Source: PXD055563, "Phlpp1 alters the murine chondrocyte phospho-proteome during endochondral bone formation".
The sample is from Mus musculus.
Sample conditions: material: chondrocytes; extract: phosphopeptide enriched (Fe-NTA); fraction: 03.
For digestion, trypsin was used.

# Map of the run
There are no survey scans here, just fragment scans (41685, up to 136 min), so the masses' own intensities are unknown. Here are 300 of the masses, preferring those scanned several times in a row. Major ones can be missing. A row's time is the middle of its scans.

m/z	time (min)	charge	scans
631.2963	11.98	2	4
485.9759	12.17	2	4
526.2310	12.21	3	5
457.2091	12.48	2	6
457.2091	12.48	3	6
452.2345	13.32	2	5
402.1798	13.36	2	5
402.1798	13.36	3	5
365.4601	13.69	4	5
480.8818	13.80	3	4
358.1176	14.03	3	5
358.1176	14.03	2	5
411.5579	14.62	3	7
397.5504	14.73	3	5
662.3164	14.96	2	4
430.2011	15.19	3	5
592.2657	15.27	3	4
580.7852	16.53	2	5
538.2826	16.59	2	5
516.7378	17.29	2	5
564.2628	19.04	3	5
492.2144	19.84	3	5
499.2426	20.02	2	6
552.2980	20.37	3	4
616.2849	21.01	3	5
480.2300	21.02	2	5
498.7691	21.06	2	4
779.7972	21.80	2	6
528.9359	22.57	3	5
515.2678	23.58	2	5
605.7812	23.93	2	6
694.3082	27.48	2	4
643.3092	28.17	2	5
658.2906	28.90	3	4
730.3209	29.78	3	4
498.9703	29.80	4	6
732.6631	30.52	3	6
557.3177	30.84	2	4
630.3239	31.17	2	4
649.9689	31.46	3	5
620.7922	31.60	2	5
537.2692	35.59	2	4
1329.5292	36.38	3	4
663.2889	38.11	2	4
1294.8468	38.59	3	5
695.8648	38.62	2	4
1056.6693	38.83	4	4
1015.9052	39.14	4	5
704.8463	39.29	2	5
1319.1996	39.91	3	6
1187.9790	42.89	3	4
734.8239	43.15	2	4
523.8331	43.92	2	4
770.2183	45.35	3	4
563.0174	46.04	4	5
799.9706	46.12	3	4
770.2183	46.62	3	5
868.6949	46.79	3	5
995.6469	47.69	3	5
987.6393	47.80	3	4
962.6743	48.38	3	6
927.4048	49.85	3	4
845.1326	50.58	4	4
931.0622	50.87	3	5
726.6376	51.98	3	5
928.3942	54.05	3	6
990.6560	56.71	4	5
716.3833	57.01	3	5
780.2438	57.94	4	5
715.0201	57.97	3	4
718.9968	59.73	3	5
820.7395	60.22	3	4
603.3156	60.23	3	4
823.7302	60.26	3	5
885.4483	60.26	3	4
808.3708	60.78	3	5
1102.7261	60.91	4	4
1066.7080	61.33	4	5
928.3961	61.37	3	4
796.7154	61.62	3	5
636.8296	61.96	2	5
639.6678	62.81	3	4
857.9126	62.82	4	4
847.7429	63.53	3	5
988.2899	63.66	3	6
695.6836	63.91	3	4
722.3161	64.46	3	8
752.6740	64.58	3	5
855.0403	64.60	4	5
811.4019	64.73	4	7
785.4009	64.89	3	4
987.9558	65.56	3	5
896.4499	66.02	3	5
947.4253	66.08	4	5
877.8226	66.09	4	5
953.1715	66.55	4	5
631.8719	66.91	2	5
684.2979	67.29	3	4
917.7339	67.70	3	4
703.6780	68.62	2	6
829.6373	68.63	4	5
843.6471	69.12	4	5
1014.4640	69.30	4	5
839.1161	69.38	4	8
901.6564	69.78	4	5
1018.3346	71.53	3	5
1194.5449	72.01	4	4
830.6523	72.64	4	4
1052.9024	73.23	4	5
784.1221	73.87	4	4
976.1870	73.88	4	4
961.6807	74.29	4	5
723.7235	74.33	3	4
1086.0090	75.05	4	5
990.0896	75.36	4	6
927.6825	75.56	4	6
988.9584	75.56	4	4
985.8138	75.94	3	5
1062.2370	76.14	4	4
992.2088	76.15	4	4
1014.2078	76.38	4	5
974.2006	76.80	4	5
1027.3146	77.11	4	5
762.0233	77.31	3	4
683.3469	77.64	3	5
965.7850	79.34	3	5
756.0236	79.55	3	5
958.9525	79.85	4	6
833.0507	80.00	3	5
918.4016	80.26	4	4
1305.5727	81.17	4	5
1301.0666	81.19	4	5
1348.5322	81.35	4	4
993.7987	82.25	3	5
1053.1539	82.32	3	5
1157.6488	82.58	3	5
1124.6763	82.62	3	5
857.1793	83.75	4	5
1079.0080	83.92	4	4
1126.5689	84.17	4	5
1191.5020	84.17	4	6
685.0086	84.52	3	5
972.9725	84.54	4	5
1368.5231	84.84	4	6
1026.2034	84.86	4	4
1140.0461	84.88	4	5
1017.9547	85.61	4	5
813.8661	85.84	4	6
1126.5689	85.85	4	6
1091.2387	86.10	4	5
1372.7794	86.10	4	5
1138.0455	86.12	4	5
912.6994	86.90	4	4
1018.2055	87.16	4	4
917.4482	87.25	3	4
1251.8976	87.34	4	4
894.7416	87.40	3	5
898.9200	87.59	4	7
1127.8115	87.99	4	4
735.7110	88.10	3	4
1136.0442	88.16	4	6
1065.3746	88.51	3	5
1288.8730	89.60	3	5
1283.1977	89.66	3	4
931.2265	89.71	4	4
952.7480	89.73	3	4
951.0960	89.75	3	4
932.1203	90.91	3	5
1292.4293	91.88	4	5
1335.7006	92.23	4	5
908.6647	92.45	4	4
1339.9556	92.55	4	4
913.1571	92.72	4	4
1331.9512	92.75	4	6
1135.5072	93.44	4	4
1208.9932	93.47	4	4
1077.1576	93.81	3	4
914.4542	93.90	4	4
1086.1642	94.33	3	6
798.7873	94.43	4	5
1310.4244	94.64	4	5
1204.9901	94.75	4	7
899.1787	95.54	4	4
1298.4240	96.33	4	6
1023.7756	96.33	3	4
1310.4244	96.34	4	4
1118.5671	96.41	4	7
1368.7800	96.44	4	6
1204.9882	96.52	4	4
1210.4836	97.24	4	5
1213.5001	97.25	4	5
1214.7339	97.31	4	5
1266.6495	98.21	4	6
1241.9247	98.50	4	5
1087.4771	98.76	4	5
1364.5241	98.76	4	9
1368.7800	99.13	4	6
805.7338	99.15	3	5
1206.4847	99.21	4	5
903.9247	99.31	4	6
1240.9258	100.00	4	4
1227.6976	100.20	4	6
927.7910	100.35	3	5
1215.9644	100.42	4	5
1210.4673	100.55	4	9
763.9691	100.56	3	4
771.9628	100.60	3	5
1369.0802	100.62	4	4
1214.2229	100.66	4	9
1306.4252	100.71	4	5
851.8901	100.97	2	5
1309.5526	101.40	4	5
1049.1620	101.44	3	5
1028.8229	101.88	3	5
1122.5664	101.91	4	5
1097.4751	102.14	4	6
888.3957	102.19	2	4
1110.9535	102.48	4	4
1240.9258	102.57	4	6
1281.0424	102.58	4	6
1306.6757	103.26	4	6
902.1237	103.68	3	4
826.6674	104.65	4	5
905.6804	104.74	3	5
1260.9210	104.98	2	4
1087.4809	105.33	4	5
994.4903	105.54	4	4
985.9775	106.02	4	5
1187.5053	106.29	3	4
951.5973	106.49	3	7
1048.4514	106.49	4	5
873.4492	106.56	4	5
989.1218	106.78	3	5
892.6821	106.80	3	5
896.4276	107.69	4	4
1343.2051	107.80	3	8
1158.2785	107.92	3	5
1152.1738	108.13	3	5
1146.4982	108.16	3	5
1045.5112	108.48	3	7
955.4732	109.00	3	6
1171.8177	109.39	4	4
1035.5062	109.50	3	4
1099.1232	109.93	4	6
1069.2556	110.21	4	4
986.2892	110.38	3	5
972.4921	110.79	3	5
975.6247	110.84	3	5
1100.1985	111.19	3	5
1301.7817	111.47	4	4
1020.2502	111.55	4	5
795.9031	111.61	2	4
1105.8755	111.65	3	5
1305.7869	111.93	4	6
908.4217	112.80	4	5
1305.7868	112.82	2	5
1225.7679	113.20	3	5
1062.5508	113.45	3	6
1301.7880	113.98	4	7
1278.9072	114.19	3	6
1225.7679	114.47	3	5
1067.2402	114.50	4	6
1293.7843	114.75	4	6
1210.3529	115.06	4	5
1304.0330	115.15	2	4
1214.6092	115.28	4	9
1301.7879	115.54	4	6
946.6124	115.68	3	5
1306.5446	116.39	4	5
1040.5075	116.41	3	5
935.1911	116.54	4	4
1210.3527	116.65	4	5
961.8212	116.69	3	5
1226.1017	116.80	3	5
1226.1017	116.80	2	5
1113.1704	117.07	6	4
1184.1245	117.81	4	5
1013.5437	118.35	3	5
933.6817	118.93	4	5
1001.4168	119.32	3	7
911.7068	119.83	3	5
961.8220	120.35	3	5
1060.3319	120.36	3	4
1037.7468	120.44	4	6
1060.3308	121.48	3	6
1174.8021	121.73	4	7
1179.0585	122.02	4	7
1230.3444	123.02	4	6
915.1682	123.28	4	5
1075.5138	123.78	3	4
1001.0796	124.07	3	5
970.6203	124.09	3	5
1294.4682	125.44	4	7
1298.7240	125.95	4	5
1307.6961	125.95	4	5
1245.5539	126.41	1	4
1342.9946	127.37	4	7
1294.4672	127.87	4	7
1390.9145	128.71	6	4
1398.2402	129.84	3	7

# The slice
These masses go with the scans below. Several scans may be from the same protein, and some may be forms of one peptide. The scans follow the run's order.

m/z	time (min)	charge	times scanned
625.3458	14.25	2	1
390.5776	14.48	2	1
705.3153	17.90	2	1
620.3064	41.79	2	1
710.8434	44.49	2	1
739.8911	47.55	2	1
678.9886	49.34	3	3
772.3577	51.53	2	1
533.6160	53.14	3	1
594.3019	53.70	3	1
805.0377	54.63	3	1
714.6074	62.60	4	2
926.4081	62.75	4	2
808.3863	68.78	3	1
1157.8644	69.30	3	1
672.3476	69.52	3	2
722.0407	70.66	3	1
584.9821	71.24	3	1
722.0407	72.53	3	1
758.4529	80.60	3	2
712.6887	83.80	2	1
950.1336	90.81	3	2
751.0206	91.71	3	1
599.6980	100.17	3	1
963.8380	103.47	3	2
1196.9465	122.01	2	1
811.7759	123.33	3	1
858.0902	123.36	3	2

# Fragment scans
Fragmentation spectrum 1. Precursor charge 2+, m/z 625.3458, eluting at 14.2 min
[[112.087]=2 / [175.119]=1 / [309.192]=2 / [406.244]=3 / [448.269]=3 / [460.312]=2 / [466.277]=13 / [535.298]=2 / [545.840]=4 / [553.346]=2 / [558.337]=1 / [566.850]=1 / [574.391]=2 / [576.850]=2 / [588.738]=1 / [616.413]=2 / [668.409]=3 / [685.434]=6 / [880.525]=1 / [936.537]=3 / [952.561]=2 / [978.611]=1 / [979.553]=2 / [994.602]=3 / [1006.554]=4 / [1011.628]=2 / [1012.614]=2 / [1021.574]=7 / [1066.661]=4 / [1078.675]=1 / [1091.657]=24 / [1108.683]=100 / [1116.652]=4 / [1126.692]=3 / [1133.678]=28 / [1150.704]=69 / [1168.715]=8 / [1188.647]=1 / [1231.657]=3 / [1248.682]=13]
ID: [TMTpro]-RRS[Phospho]PPPR (90%)
Fragment annotation: R-17 immonium = 112.09 | y1 = 175.12 | y4-18 = 448.27 | y4 = 466.28 | y5-98 = 535.30

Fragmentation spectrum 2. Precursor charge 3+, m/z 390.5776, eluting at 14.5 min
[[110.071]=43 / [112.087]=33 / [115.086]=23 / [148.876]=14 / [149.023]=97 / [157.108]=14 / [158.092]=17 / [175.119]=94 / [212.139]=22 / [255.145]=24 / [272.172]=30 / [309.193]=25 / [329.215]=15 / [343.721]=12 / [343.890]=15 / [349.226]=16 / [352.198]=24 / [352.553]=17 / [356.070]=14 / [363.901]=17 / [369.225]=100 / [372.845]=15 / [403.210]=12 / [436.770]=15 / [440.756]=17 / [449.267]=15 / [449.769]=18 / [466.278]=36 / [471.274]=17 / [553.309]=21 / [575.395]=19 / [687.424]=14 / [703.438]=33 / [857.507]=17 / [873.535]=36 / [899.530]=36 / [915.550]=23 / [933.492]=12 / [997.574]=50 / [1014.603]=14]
ID: [TMTpro]-RRSPPPR (99%)
Fragment annotation: R-17 immonium = 112.09 | y1-18 = 157.11 | y1-17 = 158.09 | y1 = 175.12 | y2-17 = 255.15 | y2 = 272.17 | b3-18^2+ = 343.72 | y3-17 = 352.20 | y3 = 369.23 | y4 = 466.28 | y5 = 553.31 | b3-17 = 687.42

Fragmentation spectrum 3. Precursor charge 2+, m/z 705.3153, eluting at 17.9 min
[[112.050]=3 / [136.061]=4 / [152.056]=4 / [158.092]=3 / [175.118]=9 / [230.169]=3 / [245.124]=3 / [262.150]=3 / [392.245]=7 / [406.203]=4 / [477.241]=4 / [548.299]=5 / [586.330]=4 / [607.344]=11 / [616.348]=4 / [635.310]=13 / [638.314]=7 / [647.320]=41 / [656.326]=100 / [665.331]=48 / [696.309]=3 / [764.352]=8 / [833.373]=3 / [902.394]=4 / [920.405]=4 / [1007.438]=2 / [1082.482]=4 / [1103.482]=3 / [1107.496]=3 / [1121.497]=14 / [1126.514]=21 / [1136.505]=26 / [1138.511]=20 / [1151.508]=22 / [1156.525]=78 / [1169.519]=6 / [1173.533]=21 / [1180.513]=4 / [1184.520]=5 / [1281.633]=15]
ID: [TMTpro]-SSS[Phospho]EGTAGSSR (75%) or [TMTpro]-SS[Phospho]SEGTAGSSR (25%)
Fragment annotation (first sequence): y1-17 = 158.09 | y1 = 175.12 | y2-17 = 245.12 | y2 = 262.15 | b1 = 392.25 | y4 = 406.20 | y5 = 477.24 | b3-98 = 548.30 | y7 = 635.31 | prec-98^2+ = 656.33 | prec-18^2+ = 696.31 | y8 = 764.35 | y9-98 = 833.37 | y10-98 = 920.41

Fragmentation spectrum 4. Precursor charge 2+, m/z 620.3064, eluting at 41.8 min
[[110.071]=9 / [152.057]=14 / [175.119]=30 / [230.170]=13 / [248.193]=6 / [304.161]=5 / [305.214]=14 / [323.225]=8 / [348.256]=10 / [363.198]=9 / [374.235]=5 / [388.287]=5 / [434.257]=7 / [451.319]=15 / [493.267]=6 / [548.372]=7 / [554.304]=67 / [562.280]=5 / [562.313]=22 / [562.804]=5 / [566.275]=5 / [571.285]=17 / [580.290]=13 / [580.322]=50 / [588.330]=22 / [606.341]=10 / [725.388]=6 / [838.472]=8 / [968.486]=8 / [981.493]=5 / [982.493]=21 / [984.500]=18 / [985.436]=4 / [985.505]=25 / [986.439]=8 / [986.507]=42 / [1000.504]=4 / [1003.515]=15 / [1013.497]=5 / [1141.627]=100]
ID: [TMTpro]-S[Phospho]VDHLER (99%)
Fragment annotation: H immonium = 110.07 | y1 = 175.12 | y2 = 304.16 | whole tag = 305.21 | b4-98^2+ = 363.20 | y4 = 554.30 | b2 = 571.29 | b3-98 = 588.33 | b4-98 = 725.39 | b5-98 = 838.47

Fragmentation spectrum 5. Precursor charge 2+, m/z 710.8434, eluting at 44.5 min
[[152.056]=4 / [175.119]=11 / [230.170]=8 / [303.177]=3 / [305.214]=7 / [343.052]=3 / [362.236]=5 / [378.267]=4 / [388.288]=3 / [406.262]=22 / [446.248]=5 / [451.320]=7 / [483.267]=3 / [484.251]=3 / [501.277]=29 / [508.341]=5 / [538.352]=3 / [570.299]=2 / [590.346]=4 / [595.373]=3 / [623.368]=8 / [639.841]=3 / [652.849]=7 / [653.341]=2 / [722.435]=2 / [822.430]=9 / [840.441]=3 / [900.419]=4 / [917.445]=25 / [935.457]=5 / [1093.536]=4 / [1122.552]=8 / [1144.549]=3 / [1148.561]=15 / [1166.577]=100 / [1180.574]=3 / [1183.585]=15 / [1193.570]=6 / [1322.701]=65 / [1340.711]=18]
ID: [TMTpro]-TPSYS[Phospho]PTQR (99%)
Fragment annotation: y1 = 175.12 | y2 = 303.18 | whole tag = 305.21 | a1 = 378.27 | b1 = 406.26 | y4-18 = 483.27 | y4-17 = 484.25 | y4 = 501.28 | y5-98 = 570.30 | b3 = 590.35 | b5-98 = 822.43 | y8-98 = 917.45

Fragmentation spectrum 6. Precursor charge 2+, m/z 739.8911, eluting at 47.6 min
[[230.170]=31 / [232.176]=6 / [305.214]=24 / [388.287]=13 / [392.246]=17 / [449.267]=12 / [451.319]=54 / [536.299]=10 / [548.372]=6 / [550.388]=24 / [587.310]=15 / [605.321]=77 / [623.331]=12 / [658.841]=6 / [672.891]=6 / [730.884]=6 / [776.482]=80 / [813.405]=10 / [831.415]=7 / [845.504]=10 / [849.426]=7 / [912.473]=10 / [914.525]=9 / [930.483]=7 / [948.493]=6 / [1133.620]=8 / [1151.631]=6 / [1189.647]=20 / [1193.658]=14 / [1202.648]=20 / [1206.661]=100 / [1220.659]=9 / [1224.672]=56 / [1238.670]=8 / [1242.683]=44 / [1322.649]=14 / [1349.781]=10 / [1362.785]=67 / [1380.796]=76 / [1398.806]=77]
ID: [TMTpro]-GSSS[Phospho]PEVK[TMTpro] (40%) or [TMTpro]-GSSPS[Phospho]EVK[TMTpro] (25%)
Fragment annotation (first sequence): whole tag = 305.21 | b2 = 449.27 | y1 = 451.32 | b3 = 536.30 | y2 = 550.39 | b4-98 = 605.32 | prec-18^2+ = 730.88 | y4 = 776.48 | b6-98 = 831.42 | y5-98 = 845.50 | b7-98 = 930.48

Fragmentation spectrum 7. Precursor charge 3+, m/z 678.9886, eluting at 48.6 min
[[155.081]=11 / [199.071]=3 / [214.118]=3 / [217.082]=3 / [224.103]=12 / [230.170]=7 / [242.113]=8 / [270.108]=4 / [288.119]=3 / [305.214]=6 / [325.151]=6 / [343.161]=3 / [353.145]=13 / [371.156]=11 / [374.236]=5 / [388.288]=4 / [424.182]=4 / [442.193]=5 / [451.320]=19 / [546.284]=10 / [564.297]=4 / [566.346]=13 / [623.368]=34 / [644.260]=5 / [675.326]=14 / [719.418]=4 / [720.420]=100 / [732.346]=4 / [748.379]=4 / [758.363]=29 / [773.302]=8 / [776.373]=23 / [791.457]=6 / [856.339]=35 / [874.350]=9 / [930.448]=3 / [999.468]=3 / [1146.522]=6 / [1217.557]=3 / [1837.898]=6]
ID: [TMTpro]-S[Phospho]GDETPGSEAPGDK[TMTpro] (99%)
Fragment annotation: internal PG = 155.08 | internal SE-18 = 199.07 | internal SE = 217.08 | internal PGS-18 = 224.10 | internal PGS = 242.11 | internal PGD = 270.11 | internal SEA = 288.12 | whole tag = 305.21 | internal TPGS = 343.16 | internal PGSE = 371.16 | internal PGSEA = 442.19 | y1 = 451.32 | b3-98 = 546.28 | y2 = 566.35 | y3 = 623.37 | b3 = 644.26 | b4-98 = 675.33 | y4 = 720.42 | b4 = 773.30 | b5-98 = 776.37 | y5 = 791.46 | b5-18 = 856.34 | b5 = 874.35 | b7-98 = 930.45 | b9-98 = 1146.52 | b10-98 = 1217.56

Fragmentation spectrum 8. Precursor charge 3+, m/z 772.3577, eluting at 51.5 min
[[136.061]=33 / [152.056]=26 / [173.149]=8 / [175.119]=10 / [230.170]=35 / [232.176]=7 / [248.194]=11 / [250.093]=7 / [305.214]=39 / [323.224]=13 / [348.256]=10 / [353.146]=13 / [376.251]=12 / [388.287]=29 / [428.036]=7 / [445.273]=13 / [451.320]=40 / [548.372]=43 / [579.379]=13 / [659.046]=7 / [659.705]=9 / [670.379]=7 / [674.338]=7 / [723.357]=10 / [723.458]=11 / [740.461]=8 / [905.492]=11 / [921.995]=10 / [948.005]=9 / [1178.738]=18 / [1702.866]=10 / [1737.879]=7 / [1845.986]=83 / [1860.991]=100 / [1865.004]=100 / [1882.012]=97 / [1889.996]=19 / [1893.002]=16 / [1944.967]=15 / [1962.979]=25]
ID: unknown

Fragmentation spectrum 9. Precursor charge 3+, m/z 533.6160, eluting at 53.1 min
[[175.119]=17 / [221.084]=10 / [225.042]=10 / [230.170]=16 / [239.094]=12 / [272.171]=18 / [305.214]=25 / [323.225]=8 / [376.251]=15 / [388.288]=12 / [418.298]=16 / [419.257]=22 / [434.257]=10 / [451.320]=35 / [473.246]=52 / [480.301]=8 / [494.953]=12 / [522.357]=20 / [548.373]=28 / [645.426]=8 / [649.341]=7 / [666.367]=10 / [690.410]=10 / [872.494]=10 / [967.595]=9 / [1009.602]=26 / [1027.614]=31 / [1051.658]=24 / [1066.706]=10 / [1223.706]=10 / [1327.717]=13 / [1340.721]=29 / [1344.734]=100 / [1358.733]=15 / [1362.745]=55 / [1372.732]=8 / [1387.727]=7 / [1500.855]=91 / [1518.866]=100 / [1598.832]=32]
ID: [TMTpro]-LGTGGLRS[Phospho]PGSGR (90%)
Fragment annotation: y1 = 175.12 | whole tag = 305.21 | b1 = 418.30 | y5 = 473.25 | b7^2+ = 480.30 | a3 = 548.37 | b5 = 690.41 | prec = 1598.83

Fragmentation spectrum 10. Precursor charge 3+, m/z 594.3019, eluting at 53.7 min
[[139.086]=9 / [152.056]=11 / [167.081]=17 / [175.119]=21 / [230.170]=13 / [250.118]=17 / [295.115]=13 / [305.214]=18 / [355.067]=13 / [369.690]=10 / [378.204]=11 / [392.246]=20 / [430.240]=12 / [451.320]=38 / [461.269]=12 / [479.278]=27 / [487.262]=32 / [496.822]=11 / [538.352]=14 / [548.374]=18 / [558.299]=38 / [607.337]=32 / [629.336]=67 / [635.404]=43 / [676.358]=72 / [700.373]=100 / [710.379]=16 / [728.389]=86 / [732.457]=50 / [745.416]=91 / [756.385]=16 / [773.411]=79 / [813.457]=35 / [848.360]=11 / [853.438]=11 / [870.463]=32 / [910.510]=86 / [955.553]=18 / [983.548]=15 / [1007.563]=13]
ID: [TMTpro]-SSQS[Phospho]PPLAAAGPSAR (99%)
Fragment annotation: y1 = 175.12 | whole tag = 305.21 | b1 = 392.25 | y4 = 430.24 | b2-18 = 461.27 | b2 = 479.28 | y5 = 487.26 | y6 = 558.30 | b3 = 607.34 | y7 = 629.34 | b4-98 = 676.36 | y8 = 700.37 | b5-98 = 773.41 | y9 = 813.46 | b6-98 = 870.46 | y10 = 910.51 | b7-98 = 983.55 | y11 = 1007.56

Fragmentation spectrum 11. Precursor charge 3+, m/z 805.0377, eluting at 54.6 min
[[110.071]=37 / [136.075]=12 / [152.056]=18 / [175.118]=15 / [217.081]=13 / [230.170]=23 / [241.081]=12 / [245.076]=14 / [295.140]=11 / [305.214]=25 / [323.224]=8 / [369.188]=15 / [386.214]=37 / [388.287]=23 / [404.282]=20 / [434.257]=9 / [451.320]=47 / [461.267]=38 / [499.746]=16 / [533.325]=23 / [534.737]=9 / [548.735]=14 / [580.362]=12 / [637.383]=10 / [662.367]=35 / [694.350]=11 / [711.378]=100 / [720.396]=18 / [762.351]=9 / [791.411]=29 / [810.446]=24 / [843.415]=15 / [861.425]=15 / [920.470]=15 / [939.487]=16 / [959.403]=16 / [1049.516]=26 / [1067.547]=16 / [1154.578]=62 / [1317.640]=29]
ID: [TMTpro]-SS[Phospho]PSTDHYSQEVPVEPNR (70%) or [TMTpro]-S[Phospho]SPSTDHYSQEVPVEPNR (25%)
Fragment annotation (first sequence): H immonium = 110.07 | Y immonium = 136.08 | y1 = 175.12 | internal TD = 217.08 | whole tag = 305.21 | y3-17 = 369.19 | y3 = 386.21 | b2-98 = 461.27 | b7-98^2+ = 499.75 | b7^2+ = 548.74 | y6-17 = 694.35 | y6 = 711.38 | y7 = 810.45 | b6-98 = 861.43 | y8 = 939.49 | b6 = 959.40 | y9 = 1067.55 | y10 = 1154.58 | y11 = 1317.64

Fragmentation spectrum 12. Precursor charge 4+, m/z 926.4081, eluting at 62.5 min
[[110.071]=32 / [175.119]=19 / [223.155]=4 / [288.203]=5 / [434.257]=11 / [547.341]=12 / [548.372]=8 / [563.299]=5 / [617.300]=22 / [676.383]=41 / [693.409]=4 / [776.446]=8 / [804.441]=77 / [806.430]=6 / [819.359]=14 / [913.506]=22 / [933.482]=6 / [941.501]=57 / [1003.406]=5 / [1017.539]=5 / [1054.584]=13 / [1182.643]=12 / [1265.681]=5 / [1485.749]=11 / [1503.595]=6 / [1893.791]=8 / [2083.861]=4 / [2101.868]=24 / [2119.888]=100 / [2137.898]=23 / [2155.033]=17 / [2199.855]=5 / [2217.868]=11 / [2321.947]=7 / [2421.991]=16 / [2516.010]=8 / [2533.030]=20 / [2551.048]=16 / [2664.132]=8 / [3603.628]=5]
ID: [TMTpro]-ELEQHIQTSDPENFQSEERS[Phospho]DSDVNNDR (80%) or [TMTpro]-ELEQHIQTSDPENFQS[Phospho]EERSDSDVNNDR (20%)
Fragment annotation (first sequence): H immonium = 110.07 | y1 = 175.12 | b1 = 434.26 | b2 = 547.34 | y5 = 617.30 | b3 = 676.38 | a4 = 776.45 | b4 = 804.44 | y7 = 819.36 | a5 = 913.51 | b5 = 941.50 | y9-98 = 1003.41 | b6 = 1054.58 | b7 = 1182.64 | b8-18 = 1265.68 | b10 = 1485.75 | y16-98 = 1893.79 | y18-98 = 2119.89 | y18-18 = 2199.86 | y18 = 2217.87 | y20-98 = 2321.95 | y22-98 = 2551.05 | y23-98 = 2664.13

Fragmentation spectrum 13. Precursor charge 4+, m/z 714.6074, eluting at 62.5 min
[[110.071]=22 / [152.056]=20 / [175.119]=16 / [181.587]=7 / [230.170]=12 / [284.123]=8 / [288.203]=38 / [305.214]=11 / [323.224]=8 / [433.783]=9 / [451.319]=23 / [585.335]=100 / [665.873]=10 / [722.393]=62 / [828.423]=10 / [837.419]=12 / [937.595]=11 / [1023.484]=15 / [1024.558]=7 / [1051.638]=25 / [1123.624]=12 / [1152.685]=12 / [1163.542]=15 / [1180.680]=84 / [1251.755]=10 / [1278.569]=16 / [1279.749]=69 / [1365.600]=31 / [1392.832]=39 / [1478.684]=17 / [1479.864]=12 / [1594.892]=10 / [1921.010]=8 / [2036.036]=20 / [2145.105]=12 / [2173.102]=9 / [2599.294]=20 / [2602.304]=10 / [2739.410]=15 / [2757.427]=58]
ID: [TMTpro]-K[TMTpro]EANEVLSDS[Phospho]AGEDHPAELR (99%)
Fragment annotation: H immonium = 110.07 | y1 = 175.12 | y2 = 288.20 | whole tag = 305.21 | b2^2+ = 433.78 | y5 = 585.34 | y6 = 722.39 | y7 = 837.42 | b3 = 937.60 | y9 = 1023.48 | b4 = 1051.64 | a5 = 1152.69 | y11-98 = 1163.54 | b5 = 1180.68 | a6 = 1251.76 | y12-98 = 1278.57 | b6 = 1279.75 | y13-98 = 1365.60 | b7 = 1392.83 | y14-98 = 1478.68 | b8 = 1479.86 | b9 = 1594.89 | b13-98 = 1921.01 | b14-98 = 2036.04 | b15-98 = 2173.10

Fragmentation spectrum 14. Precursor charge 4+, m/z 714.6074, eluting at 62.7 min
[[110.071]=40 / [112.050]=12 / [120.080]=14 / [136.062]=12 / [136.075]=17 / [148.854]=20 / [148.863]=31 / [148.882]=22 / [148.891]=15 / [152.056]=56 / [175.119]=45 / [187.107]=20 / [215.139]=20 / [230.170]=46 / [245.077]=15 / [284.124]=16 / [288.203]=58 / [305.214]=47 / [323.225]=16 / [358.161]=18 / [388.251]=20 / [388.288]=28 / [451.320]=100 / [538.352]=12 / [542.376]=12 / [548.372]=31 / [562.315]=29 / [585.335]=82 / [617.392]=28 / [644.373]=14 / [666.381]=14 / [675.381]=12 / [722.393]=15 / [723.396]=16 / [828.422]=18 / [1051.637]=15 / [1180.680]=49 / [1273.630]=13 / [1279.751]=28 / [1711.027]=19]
ID: [TMTpro]-K[TMTpro]EANEVLS[Phospho]DSAGEDHPAELR (50%) or [TMTpro]-K[TMTpro]EANEVLSDS[Phospho]AGEDHPAELR (40%)
Fragment annotation (first sequence): H immonium = 110.07 | y1 = 175.12 | y2 = 288.20 | whole tag = 305.21 | y5 = 585.34 | y6 = 722.39 | b4 = 1051.64 | b5 = 1180.68 | b6 = 1279.75

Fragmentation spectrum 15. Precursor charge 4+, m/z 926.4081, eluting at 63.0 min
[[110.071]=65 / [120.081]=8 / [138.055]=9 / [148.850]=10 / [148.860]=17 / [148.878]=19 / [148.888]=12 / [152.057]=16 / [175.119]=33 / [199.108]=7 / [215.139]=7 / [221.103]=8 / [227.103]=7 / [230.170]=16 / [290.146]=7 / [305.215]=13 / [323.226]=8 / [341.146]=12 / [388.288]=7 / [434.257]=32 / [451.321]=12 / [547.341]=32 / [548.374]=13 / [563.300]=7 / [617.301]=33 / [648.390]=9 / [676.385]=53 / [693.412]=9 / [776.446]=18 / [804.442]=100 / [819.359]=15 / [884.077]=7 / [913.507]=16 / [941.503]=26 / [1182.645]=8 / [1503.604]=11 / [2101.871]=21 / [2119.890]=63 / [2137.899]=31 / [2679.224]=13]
ID: [TMTpro]-ELEQHIQTSDPENFQSEERS[Phospho]DSDVNNDR (30%) or [TMTpro]-ELEQHIQTS[Phospho]DPENFQSEERSDSDVNNDR (25%) or [TMTpro]-ELEQHIQTSDPENFQS[Phospho]EERSDSDVNNDR (25%) or [TMTpro]-ELEQHIQT[Phospho]SDPENFQSEERSDSDVNNDR (10%)
Fragment annotation (first sequence): H immonium = 110.07 | F immonium = 120.08 | y1 = 175.12 | internal PE-28 = 199.11 | internal PE = 227.10 | y2 = 290.15 | whole tag = 305.22 | internal PEN = 341.15 | b1 = 434.26 | b2 = 547.34 | y5 = 617.30 | a3 = 648.39 | b3 = 676.39 | a4 = 776.45 | b4 = 804.44 | y7 = 819.36 | a5 = 913.51 | b5 = 941.50 | b7 = 1182.65 | y18-98 = 2119.89

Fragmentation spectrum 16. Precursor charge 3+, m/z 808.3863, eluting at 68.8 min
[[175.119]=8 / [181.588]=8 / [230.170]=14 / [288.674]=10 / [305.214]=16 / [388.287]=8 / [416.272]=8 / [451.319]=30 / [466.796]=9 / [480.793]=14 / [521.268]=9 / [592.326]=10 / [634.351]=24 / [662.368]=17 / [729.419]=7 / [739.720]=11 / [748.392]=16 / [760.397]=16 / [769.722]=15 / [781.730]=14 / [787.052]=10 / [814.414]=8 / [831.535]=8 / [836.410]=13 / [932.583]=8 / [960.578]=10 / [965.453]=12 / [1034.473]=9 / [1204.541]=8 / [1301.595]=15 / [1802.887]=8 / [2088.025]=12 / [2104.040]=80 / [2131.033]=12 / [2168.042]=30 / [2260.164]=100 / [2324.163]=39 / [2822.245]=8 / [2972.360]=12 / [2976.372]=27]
ID: [TMTpro]-RDGLLTPSM[Oxidation]S[Phospho]ESDLTTSGR (75%) or [TMTpro]-RDGLLTPS[Phospho]M[Oxidation]SESDLTTSGR (15%)
Fragment annotation (first sequence): y1 = 175.12 | b2^2+ = 288.67 | whole tag = 305.21 | b6^2+ = 480.79 | y5 = 521.27 | y6 = 634.35 | b4-17 = 729.42 | prec-64^3+ = 787.05 | y8 = 836.41 | a6 = 932.58 | b6 = 960.58 | y9 = 965.45 | y10-98 = 1034.47

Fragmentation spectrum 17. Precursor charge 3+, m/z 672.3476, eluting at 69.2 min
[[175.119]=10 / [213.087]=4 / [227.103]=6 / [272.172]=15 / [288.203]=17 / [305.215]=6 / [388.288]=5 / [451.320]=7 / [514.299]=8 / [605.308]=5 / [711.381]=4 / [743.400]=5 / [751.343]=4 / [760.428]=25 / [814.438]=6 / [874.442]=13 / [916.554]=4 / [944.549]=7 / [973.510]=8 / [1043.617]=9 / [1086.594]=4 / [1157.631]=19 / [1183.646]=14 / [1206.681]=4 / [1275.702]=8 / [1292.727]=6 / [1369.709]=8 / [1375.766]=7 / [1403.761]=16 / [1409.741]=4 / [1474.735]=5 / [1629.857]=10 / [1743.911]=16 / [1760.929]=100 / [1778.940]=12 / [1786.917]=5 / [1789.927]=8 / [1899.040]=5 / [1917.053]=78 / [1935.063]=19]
ID: [TMTpro]-SRPDALVYS[Phospho]QPEIR (99%)
Fragment annotation: y1 = 175.12 | y2 = 288.20 | whole tag = 305.22 | y4 = 514.30 | y6-98 = 711.38 | b4-17 = 743.40 | b4 = 760.43 | b5-17 = 814.44 | y7-98 = 874.44 | a6 = 916.55 | b6 = 944.55 | y8-98 = 973.51 | b7 = 1043.62 | y9-98 = 1086.59 | y10-98 = 1157.63 | b8 = 1206.68 | b9-98 = 1275.70 | y12-98 = 1369.71 | b10-98 = 1403.76 | b12-98 = 1629.86

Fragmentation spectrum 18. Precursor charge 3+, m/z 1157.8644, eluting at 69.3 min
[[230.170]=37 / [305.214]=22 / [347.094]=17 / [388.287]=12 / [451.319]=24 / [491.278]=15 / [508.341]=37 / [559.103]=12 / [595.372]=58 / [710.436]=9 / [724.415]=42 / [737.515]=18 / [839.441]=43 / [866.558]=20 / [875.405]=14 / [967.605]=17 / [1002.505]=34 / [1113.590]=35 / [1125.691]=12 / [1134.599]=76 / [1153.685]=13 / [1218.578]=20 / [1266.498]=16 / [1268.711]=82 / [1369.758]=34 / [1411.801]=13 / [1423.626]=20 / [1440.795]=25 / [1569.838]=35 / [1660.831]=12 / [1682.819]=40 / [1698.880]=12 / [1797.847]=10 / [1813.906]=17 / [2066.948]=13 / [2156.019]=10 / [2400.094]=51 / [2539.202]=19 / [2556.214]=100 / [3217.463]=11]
ID: [TMTpro]-K[TMTpro]ETWDTAEEDS[Phospho]GTDSEYDESGK[TMTpro] (65%) or [TMTpro]-K[TMTpro]ETWDTAEEDSGT[Phospho]DSEYDESGK[TMTpro] (35%)
Fragment annotation (first sequence): whole tag = 305.21 | y1 = 451.32 | y2 = 508.34 | y3 = 595.37 | y4 = 724.42 | b1 = 737.52 | y5 = 839.44 | b2 = 866.56 | b3 = 967.61 | y6 = 1002.51 | a4 = 1125.69 | b4 = 1153.69 | y8 = 1218.58 | b5 = 1268.71 | b6 = 1369.76 | b7 = 1440.80 | b8 = 1569.84 | b9 = 1698.88 | b10 = 1813.91 | b14-98 = 2156.02

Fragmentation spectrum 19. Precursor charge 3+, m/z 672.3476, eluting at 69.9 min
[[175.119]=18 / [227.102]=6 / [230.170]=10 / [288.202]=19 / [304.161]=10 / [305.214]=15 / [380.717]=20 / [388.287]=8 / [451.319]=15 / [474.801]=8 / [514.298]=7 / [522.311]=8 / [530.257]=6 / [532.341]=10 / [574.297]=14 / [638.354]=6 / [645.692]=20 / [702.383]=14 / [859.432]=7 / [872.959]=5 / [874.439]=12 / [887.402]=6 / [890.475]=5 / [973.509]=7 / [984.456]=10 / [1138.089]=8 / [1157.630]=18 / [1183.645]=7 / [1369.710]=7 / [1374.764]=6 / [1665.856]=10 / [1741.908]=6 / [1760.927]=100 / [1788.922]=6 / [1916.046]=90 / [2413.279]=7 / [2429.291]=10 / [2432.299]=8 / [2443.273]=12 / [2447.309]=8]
The same precursor as scan 17. Recurring here: scan 17's y1, y2 and y4.
ID: [TMTpro]-SRPDALVYS[Phospho]QPEIR (85%)
Fragment annotation: y1 = 175.12 | y2 = 288.20 | whole tag = 305.21 | b4^2+ = 380.72 | y4 = 514.30 | b7^2+ = 522.31 | b9-98^2+ = 638.35 | b10-98^2+ = 702.38 | y7-98 = 874.44 | y8-98 = 973.51 | y10-98 = 1157.63 | y12-98 = 1369.71

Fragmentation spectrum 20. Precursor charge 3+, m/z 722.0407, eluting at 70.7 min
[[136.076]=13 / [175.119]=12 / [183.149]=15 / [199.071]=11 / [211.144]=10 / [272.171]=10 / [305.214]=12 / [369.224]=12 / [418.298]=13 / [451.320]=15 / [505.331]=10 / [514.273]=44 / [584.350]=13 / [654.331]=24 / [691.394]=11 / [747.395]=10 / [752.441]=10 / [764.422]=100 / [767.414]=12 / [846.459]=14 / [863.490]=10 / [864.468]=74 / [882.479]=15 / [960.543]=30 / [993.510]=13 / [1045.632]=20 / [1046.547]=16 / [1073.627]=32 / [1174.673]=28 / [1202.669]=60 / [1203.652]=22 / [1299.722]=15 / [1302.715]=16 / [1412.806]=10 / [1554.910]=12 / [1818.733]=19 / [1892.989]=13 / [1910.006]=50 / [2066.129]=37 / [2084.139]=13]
ID: [TMTpro]-RTSDVPLEPLAS[Phospho]PNQR (99%)
Fragment annotation: y1 = 175.12 | internal PL-28 = 183.15 | internal PL = 211.14 | whole tag = 305.21 | y4 = 514.27 | y6-98 = 654.33 | b4-17 = 747.40 | b4 = 764.42 | y7-98 = 767.41 | b5-17 = 846.46 | b5 = 863.49 | y8-98 = 864.47 | b14-98^2+ = 882.48 | b6 = 960.54 | y9-98 = 993.51 | a7 = 1045.63 | b7 = 1073.63 | a8 = 1174.67 | b8 = 1202.67 | y11-98 = 1203.65 | b9 = 1299.72 | y12-98 = 1302.72 | b10 = 1412.81

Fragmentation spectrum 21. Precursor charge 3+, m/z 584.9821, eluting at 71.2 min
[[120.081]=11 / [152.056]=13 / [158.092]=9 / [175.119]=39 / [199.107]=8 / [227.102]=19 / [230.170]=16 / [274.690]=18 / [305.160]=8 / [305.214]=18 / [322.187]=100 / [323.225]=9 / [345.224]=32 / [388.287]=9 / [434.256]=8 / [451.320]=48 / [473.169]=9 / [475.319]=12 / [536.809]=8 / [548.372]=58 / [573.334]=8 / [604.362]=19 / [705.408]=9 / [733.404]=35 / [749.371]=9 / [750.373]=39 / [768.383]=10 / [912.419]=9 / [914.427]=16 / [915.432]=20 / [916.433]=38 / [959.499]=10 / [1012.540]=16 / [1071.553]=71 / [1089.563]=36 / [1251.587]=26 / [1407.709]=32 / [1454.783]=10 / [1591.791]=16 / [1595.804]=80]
ID: [TMTpro]-GLEEPEMDPK[TMTpro] (99%)
Fragment annotation: y2^2+ = 274.69 | whole tag = 305.21 | y1 = 451.32 | internal PEMD = 473.17 | b2 = 475.32 | y2 = 548.37 | b3 = 604.36 | a4 = 705.41 | b4 = 733.40 | b6 = 959.50

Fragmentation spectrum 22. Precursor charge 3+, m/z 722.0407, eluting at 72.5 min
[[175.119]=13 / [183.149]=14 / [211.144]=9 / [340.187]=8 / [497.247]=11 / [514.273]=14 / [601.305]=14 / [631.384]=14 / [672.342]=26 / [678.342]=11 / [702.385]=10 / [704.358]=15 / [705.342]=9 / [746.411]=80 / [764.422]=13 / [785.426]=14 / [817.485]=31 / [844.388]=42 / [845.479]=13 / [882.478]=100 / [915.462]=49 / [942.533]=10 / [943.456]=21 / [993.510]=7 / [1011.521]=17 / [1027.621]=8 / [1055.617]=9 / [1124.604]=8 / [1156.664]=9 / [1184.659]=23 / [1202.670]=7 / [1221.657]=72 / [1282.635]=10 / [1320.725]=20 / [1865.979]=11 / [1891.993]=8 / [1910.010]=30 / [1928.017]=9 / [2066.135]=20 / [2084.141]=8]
ID: [TMTpro]-RT[Phospho]SDVPLEPLASPNQR (50%) or [TMTpro]-RTS[Phospho]DVPLEPLASPNQR (45%)
Fragment annotation (first sequence): y1 = 175.12 | internal PL-28 = 183.15 | internal PL = 211.14 | internal PLE = 340.19 | y4-17 = 497.25 | y4 = 514.27 | y5 = 601.31 | b3-98 = 631.38 | y6 = 672.34 | b4-98 = 746.41 | y7 = 785.43 | b4 = 844.39 | b5-98 = 845.48 | y8 = 882.48 | a5 = 915.46 | b6-98 = 942.53 | b5 = 943.46 | y9-18 = 993.51 | y9 = 1011.52 | b7-98 = 1055.62 | y10 = 1124.60 | b8-98 = 1184.66 | y11 = 1221.66 | b8 = 1282.64 | y12 = 1320.73

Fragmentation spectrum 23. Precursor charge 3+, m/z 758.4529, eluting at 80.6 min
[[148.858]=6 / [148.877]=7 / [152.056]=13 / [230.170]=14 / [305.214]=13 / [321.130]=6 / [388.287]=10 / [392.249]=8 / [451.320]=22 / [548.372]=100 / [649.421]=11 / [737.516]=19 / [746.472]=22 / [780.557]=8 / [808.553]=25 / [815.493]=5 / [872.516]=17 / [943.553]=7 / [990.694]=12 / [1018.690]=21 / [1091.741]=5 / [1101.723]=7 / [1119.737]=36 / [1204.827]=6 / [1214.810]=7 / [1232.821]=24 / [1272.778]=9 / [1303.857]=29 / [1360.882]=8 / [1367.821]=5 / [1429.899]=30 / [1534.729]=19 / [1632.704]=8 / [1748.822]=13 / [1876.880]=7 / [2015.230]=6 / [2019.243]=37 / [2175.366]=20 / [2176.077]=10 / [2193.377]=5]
ID: [TMTpro]-K[TMTpro]APLTLAGS[Phospho]PTPK[TMTpro] (99%)
Fragment annotation: whole tag = 305.21 | y1 = 451.32 | y2 = 548.37 | y3 = 649.42 | b1 = 737.52 | y4 = 746.47 | a2 = 780.56 | b2 = 808.55 | y5-98 = 815.49 | y6-98 = 872.52 | y7-98 = 943.55 | a4 = 990.69 | b4 = 1018.69 | a5 = 1091.74 | b5-18 = 1101.72 | b5 = 1119.74 | a6 = 1204.83 | b6-18 = 1214.81 | b6 = 1232.82 | b7 = 1303.86 | b8 = 1360.88 | y11-98 = 1367.82 | b9-98 = 1429.90

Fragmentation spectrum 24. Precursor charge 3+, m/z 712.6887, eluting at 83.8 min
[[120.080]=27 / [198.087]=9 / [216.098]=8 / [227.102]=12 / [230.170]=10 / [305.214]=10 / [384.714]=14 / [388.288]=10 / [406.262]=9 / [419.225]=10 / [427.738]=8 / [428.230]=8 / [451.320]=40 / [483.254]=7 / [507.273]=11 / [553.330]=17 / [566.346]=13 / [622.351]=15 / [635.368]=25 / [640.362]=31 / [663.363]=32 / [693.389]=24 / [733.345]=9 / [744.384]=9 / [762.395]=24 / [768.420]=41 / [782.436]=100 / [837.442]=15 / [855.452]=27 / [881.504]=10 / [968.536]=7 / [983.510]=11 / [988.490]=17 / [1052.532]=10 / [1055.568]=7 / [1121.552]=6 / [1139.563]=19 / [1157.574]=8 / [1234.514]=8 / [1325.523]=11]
ID: [TMTpro]-TFSAGSQSSVFS[Phospho]DK[TMTpro] (99%)
Fragment annotation: F immonium = 120.08 | internal SQ-18 = 198.09 | internal SQ = 216.10 | whole tag = 305.21 | b1 = 406.26 | y1 = 451.32 | b2 = 553.33 | y2 = 566.35 | b3-18 = 622.35 | y3-98 = 635.37 | b3 = 640.36 | b4-18 = 693.39 | y3 = 733.35 | b5 = 768.42 | y4-98 = 782.44 | b6-18 = 837.44 | b6 = 855.45 | y5-98 = 881.50 | y6-98 = 968.54 | b7 = 983.51 | b8-18 = 1052.53 | y7-98 = 1055.57 | b9-18 = 1139.56 | b9 = 1157.57

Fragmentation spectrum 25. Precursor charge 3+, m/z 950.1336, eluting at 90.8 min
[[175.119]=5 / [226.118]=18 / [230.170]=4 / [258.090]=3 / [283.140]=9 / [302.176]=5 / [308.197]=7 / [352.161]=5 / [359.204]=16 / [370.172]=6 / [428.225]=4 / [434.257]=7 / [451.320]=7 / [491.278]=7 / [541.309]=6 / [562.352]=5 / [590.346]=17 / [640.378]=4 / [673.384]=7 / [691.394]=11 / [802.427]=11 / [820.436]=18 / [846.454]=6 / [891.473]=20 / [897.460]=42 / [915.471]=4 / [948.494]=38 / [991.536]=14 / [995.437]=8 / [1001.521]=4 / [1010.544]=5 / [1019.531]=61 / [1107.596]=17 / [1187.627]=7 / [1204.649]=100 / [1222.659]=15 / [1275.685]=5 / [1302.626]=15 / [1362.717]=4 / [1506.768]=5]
ID: [TMTpro]-EGVTEAGAPQGSSAPPLPC[Carbamidomethyl]VLS[Phospho]PSR (99%)
Fragment annotation: y1 = 175.12 | internal PQ = 226.12 | internal PC[Carbamidomethyl] = 258.09 | internal PQG = 283.14 | internal PPL = 308.20 | y3 = 359.20 | internal PQGS = 370.17 | y4-98 = 428.23 | b1 = 434.26 | b2 = 491.28 | y5-98 = 541.31 | a3 = 562.35 | b3 = 590.35 | y6-98 = 640.38 | b4-18 = 673.38 | b4 = 691.39 | b5-18 = 802.43 | b5 = 820.44 | b6 = 891.47 | y8-98 = 897.46 | b7 = 948.49 | a8 = 991.54 | y8 = 995.44 | b8-18 = 1001.52 | y9-98 = 1010.54 | b8 = 1019.53 | y10-98 = 1107.60 | y11-98 = 1204.65 | y12-98 = 1275.69 | y11 = 1302.63 | y13-98 = 1362.72 | y15-98 = 1506.77

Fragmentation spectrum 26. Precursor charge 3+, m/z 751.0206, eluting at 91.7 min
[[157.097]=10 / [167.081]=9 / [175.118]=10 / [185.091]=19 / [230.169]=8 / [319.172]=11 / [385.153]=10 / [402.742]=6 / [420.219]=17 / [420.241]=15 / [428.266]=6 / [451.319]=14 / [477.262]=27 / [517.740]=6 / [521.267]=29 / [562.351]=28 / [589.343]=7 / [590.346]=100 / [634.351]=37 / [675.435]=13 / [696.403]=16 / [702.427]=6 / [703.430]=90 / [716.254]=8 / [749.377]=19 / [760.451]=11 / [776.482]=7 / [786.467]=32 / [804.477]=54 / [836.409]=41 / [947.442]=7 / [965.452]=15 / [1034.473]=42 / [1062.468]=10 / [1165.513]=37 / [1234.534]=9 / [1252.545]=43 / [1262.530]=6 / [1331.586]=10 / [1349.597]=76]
ID: [TMTpro]-DGLLTPSMS[Phospho]ESDLTTSGR (98%)
Fragment annotation: internal PS-28 = 157.10 | internal PS-18 = 167.08 | y1 = 175.12 | internal PS = 185.09 | y3 = 319.17 | y4 = 420.22 | b1 = 420.24 | b2 = 477.26 | y10-98^2+ = 517.74 | y5 = 521.27 | a3 = 562.35 | b3 = 590.35 | y6 = 634.35 | a4 = 675.44 | b4 = 703.43 | y7 = 749.38 | a5 = 776.48 | b5-18 = 786.47 | b5 = 804.48 | y8 = 836.41 | y9-18 = 947.44 | y9 = 965.45 | y10-98 = 1034.47 | y11-98 = 1165.51 | y12-98 = 1252.55 | y13-98 = 1349.60

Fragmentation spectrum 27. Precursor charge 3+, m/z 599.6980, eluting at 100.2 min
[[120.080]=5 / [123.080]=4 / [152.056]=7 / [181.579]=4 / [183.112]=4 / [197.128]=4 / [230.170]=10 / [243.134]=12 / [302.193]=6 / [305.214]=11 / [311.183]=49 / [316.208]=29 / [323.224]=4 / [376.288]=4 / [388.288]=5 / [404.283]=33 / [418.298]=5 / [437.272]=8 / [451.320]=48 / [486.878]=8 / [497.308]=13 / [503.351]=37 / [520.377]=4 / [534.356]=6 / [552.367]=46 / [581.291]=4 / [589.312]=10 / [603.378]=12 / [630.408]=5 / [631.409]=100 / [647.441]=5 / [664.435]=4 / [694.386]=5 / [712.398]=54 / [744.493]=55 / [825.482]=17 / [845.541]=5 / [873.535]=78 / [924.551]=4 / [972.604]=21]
ID: [TMTpro]-VVQLEVLC[Carbamidomethyl]TK[TMTpro] (99%)
Fragment annotation: internal LE = 243.13 | whole tag = 305.21 | a1 = 376.29 | b1 = 404.28 | y1 = 451.32 | b2 = 503.35 | y2-18 = 534.36 | y2 = 552.37 | b3 = 631.41 | y3-18 = 694.39 | y3 = 712.40 | b4 = 744.49 | y4 = 825.48 | a5 = 845.54 | b5 = 873.54 | y5 = 924.55 | b6 = 972.60

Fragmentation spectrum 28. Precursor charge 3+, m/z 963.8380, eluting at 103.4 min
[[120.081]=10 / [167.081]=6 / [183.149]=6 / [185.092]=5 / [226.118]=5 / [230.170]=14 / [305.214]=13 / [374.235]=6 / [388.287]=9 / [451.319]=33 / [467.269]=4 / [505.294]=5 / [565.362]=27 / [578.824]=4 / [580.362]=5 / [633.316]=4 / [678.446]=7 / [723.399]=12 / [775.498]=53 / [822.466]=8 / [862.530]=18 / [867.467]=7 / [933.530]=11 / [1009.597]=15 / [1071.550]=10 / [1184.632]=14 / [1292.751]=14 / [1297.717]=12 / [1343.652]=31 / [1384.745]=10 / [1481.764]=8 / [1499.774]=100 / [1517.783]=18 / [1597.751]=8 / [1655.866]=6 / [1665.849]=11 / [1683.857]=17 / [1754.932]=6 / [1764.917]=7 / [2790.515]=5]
ID: [TMTpro]-S[Phospho]GSDRNPAILSDPSVFSPLNK[TMTpro] (65%) or [TMTpro]-SGS[Phospho]DRNPAILSDPSVFSPLNK[TMTpro] (30%)
Fragment annotation (first sequence): F immonium = 120.08 | internal PS-18 = 167.08 | internal PS = 185.09 | whole tag = 305.21 | y1 = 451.32 | y2 = 565.36 | b4-98 = 633.32 | y3 = 678.45 | y4 = 775.50 | y5 = 862.53 | y6 = 1009.60 | b8-98 = 1071.55 | b9-98 = 1184.63 | y9 = 1292.75 | b10-98 = 1297.72 | b11-98 = 1384.75 | b12-98 = 1499.77 | b12 = 1597.75 | b14-98 = 1683.86

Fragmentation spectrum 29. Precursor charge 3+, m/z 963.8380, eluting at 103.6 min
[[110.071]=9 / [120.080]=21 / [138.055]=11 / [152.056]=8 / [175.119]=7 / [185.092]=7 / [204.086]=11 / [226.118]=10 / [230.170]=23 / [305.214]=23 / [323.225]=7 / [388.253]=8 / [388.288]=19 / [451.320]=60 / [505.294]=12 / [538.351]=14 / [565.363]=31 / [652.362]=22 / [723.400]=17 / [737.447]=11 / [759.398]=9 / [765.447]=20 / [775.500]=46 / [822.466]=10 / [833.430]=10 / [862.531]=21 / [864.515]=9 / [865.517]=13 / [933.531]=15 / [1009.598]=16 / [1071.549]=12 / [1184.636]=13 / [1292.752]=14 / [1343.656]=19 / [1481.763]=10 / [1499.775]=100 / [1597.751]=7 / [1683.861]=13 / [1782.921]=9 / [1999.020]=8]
ID: [TMTpro]-SGS[Phospho]DRNPAILSDPSVFSPLNK[TMTpro] (55%) or [TMTpro]-S[Phospho]GSDRNPAILSDPSVFSPLNK[TMTpro] (30%)
Fragment annotation (first sequence): F immonium = 120.08 | internal PS = 185.09 | whole tag = 305.21 | y4^2+ = 388.25 | y1 = 451.32 | y2 = 565.36 | y4 = 775.50 | y20^3+ = 833.43 | y5 = 862.53 | y6 = 1009.60 | b8-98 = 1071.55 | b9-98 = 1184.64 | y9 = 1292.75 | b12-98 = 1499.78 | b12 = 1597.75 | b14-98 = 1683.86 | b15-98 = 1782.92

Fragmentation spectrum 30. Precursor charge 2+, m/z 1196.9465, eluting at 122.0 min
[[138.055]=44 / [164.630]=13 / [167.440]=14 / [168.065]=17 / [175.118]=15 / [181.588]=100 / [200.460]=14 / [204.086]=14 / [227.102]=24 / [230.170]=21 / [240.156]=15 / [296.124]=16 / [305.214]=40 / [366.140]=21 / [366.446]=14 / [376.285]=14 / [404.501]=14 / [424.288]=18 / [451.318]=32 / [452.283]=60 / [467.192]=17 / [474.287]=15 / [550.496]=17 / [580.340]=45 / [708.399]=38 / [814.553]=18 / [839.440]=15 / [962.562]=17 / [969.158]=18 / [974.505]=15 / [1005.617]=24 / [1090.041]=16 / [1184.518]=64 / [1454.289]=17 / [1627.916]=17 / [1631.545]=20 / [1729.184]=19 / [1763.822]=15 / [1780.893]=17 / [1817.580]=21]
ID: [Acetyl]-M[Oxidation]LDPSSSEEESDEGLEEES[Phospho]R (45%)
Fragment annotation: y1 = 175.12

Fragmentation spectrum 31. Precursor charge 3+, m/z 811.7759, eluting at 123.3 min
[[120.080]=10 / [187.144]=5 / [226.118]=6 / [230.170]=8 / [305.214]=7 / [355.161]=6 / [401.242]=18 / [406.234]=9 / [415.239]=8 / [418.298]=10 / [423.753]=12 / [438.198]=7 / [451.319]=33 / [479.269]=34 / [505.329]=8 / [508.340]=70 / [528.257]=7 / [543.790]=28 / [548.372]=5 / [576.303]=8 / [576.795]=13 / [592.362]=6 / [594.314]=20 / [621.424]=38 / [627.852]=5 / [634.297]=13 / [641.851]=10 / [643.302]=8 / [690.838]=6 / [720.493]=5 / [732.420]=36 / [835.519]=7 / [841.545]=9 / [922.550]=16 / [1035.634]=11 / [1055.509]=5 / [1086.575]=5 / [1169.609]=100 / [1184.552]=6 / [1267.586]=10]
ID: [TMTpro]-LSSAS[Phospho]PQETIISDVLGK[TMTpro] (98%)
Fragment annotation: internal PQ = 226.12 | whole tag = 305.21 | internal PQE = 355.16 | b1 = 418.30 | y1 = 451.32 | b2 = 505.33 | y2 = 508.34 | b3 = 592.36 | y3 = 621.42 | y4 = 720.49 | b5-98 = 732.42 | y5 = 835.52 | y6 = 922.55 | y7 = 1035.63 | b7 = 1055.51 | b8-98 = 1086.58 | b8 = 1184.55 | b9-18 = 1267.59

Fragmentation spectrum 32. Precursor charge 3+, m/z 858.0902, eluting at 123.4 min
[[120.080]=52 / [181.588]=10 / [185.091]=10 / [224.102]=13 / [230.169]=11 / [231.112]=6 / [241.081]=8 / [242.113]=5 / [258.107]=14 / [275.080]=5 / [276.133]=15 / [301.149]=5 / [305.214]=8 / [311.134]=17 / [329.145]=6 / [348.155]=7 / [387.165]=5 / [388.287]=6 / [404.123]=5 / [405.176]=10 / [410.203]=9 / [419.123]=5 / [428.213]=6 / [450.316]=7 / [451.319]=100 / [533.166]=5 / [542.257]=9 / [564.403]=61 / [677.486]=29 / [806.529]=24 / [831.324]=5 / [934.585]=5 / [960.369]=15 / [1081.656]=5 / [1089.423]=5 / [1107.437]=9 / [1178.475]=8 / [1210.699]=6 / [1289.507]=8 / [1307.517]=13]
ID: [Acetyl]-AAPSGSVNC[Carbamidomethyl]EEFAEFQELLK[TMTpro] (90%)
Fragment annotation: F immonium = 120.08 | b2 = 185.09 | internal PSG-18 = 224.10 | internal PSG = 242.11 | internal QE = 258.11 | internal NC[Carbamidomethyl] = 275.08 | internal FQ = 276.13 | internal SVN = 301.15 | whole tag = 305.21 | internal PSGS = 329.15 | internal EFA = 348.16 | internal EFQ-18 = 387.17 | internal NC[Carbamidomethyl]E = 404.12 | internal EFQ = 405.18 | internal C[Carbamidomethyl]EE = 419.12 | internal PSGSV = 428.21 | y1 = 451.32 | internal NC[Carbamidomethyl]EE = 533.17 | internal PSGSVN = 542.26 | y2 = 564.40 | y3 = 677.49 | y4 = 806.53 | y5 = 934.59 | y6 = 1081.66 | y7 = 1210.70

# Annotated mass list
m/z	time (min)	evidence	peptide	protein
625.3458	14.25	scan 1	[TMTpro]-RRS[Phospho]PPPR	Srsf3
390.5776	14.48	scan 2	[TMTpro]-RRSPPPR	Srsf3
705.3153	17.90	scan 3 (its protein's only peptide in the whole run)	[TMTpro]-SSS[Phospho]EGTAGSSR (site uncertain)	Ccser1 (rests on one peptide)
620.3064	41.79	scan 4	[TMTpro]-S[Phospho]VDHLER	Fam171a1
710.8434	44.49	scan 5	[TMTpro]-TPSYS[Phospho]PTQR	Kmt2a
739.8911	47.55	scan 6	[TMTpro]-GSSS[Phospho]PEVK[TMTpro] (only a guess)	-
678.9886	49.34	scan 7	[TMTpro]-S[Phospho]GDETPGSEAPGDK[TMTpro]	Hnrnpul2
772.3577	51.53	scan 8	unknown	-
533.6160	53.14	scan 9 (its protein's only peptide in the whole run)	[TMTpro]-LGTGGLRS[Phospho]PGSGR	Mex3a (rests on one peptide)
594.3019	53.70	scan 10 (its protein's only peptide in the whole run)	[TMTpro]-SSQS[Phospho]PPLAAAGPSAR	Ttc3 (rests on one peptide)
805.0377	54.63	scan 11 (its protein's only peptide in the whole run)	[TMTpro]-SS[Phospho]PSTDHYSQEVPVEPNR (site uncertain)	Shroom2 (rests on one peptide)
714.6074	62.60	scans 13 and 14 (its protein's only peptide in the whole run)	[TMTpro]-K[TMTpro]EANEVLSDS[Phospho]AGEDHPAELR	a variant or close relative of Morc2a (rests on one peptide)
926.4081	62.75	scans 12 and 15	[TMTpro]-ELEQHIQTSDPENFQSEERS[Phospho]DSDVNNDR (site uncertain)	Usp47
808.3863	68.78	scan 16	[TMTpro]-RDGLLTPSM[Oxidation]S[Phospho]ESDLTTSGR (site uncertain)	Ptpn21
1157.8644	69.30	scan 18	[TMTpro]-K[TMTpro]ETWDTAEEDS[Phospho]GTDSEYDESGK[TMTpro] (site uncertain)	Usp47
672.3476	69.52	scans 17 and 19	[TMTpro]-SRPDALVYS[Phospho]QPEIR	Ptpn21
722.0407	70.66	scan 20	[TMTpro]-RTSDVPLEPLAS[Phospho]PNQR	Fam171a1
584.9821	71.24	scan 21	[TMTpro]-GLEEPEMDPK[TMTpro]	Hnrnpul2
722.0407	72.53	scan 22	[TMTpro]-RT[Phospho]SDVPLEPLASPNQR (site uncertain)	Fam171a1
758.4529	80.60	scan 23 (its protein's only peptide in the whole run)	[TMTpro]-K[TMTpro]APLTLAGS[Phospho]PTPK[TMTpro]	Wiz (rests on one peptide)
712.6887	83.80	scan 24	[TMTpro]-TFSAGSQSSVFS[Phospho]DK[TMTpro]	Ptpn21
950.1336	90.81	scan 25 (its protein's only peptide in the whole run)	[TMTpro]-EGVTEAGAPQGSSAPPLPC[Carbamidomethyl]VLS[Phospho]PSR	Arfip1 (rests on one peptide)
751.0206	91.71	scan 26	[TMTpro]-DGLLTPSMS[Phospho]ESDLTTSGR	Ptpn21
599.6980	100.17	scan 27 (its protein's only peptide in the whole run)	[TMTpro]-VVQLEVLC[Carbamidomethyl]TK[TMTpro]	Nt5e (rests on one peptide)
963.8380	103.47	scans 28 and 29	[TMTpro]-S[Phospho]GSDRNPAILSDPSVFSPLNK[TMTpro] (site uncertain)	Kmt2a
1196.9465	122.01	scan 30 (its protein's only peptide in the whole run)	[Acetyl]-M[Oxidation]LDPSSSEEESDEGLEEES[Phospho]R (only a guess)	Cadps2, if the peptide is right (rests on one peptide)
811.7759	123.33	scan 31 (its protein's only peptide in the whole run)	[TMTpro]-LSSAS[Phospho]PQETIISDVLGK[TMTpro]	Ccp110 (rests on one peptide)
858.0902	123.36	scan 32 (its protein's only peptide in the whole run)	[Acetyl]-AAPSGSVNC[Carbamidomethyl]EEFAEFQELLK[TMTpro]	Mix23 (rests on one peptide)

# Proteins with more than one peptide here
- Scans 4, 20 and 22: 2 peptides of Family with sequence similarity 171, member A1 (Fam171a1, A2ATK9). These scans cover residues 544-550 and 838-853 of its 892 residues.
- Scans 5, 28 and 29: 2 peptides of Histone-lysine N-methyltransferase 2A (Kmt2a, P55200). These scans cover residues 179-199 and 2148-2156 of its 3966 residues.
- Scans 7 and 21: 2 peptides of Heterogeneous nuclear ribonucleoprotein U-like protein 2 (Hnrnpul2, Q00PI9). These scans cover residues 159-172 and 495-504 of its 745 residues.
- Scans 12, 15 and 18: 2 peptides of Ubiquitin carboxyl-terminal hydrolase 47 (Usp47, Q8BY87). These scans cover residues 926-953 and 1004-1025 of its 1376 residues.
- Scans 16, 17, 19, 24 and 26: 4 peptides of Tyrosine-protein phosphatase non-receptor type 21 (Ptpn21, Q62136). These scans cover residues 484-497, 668-681 and 790-808 of its 1176 residues.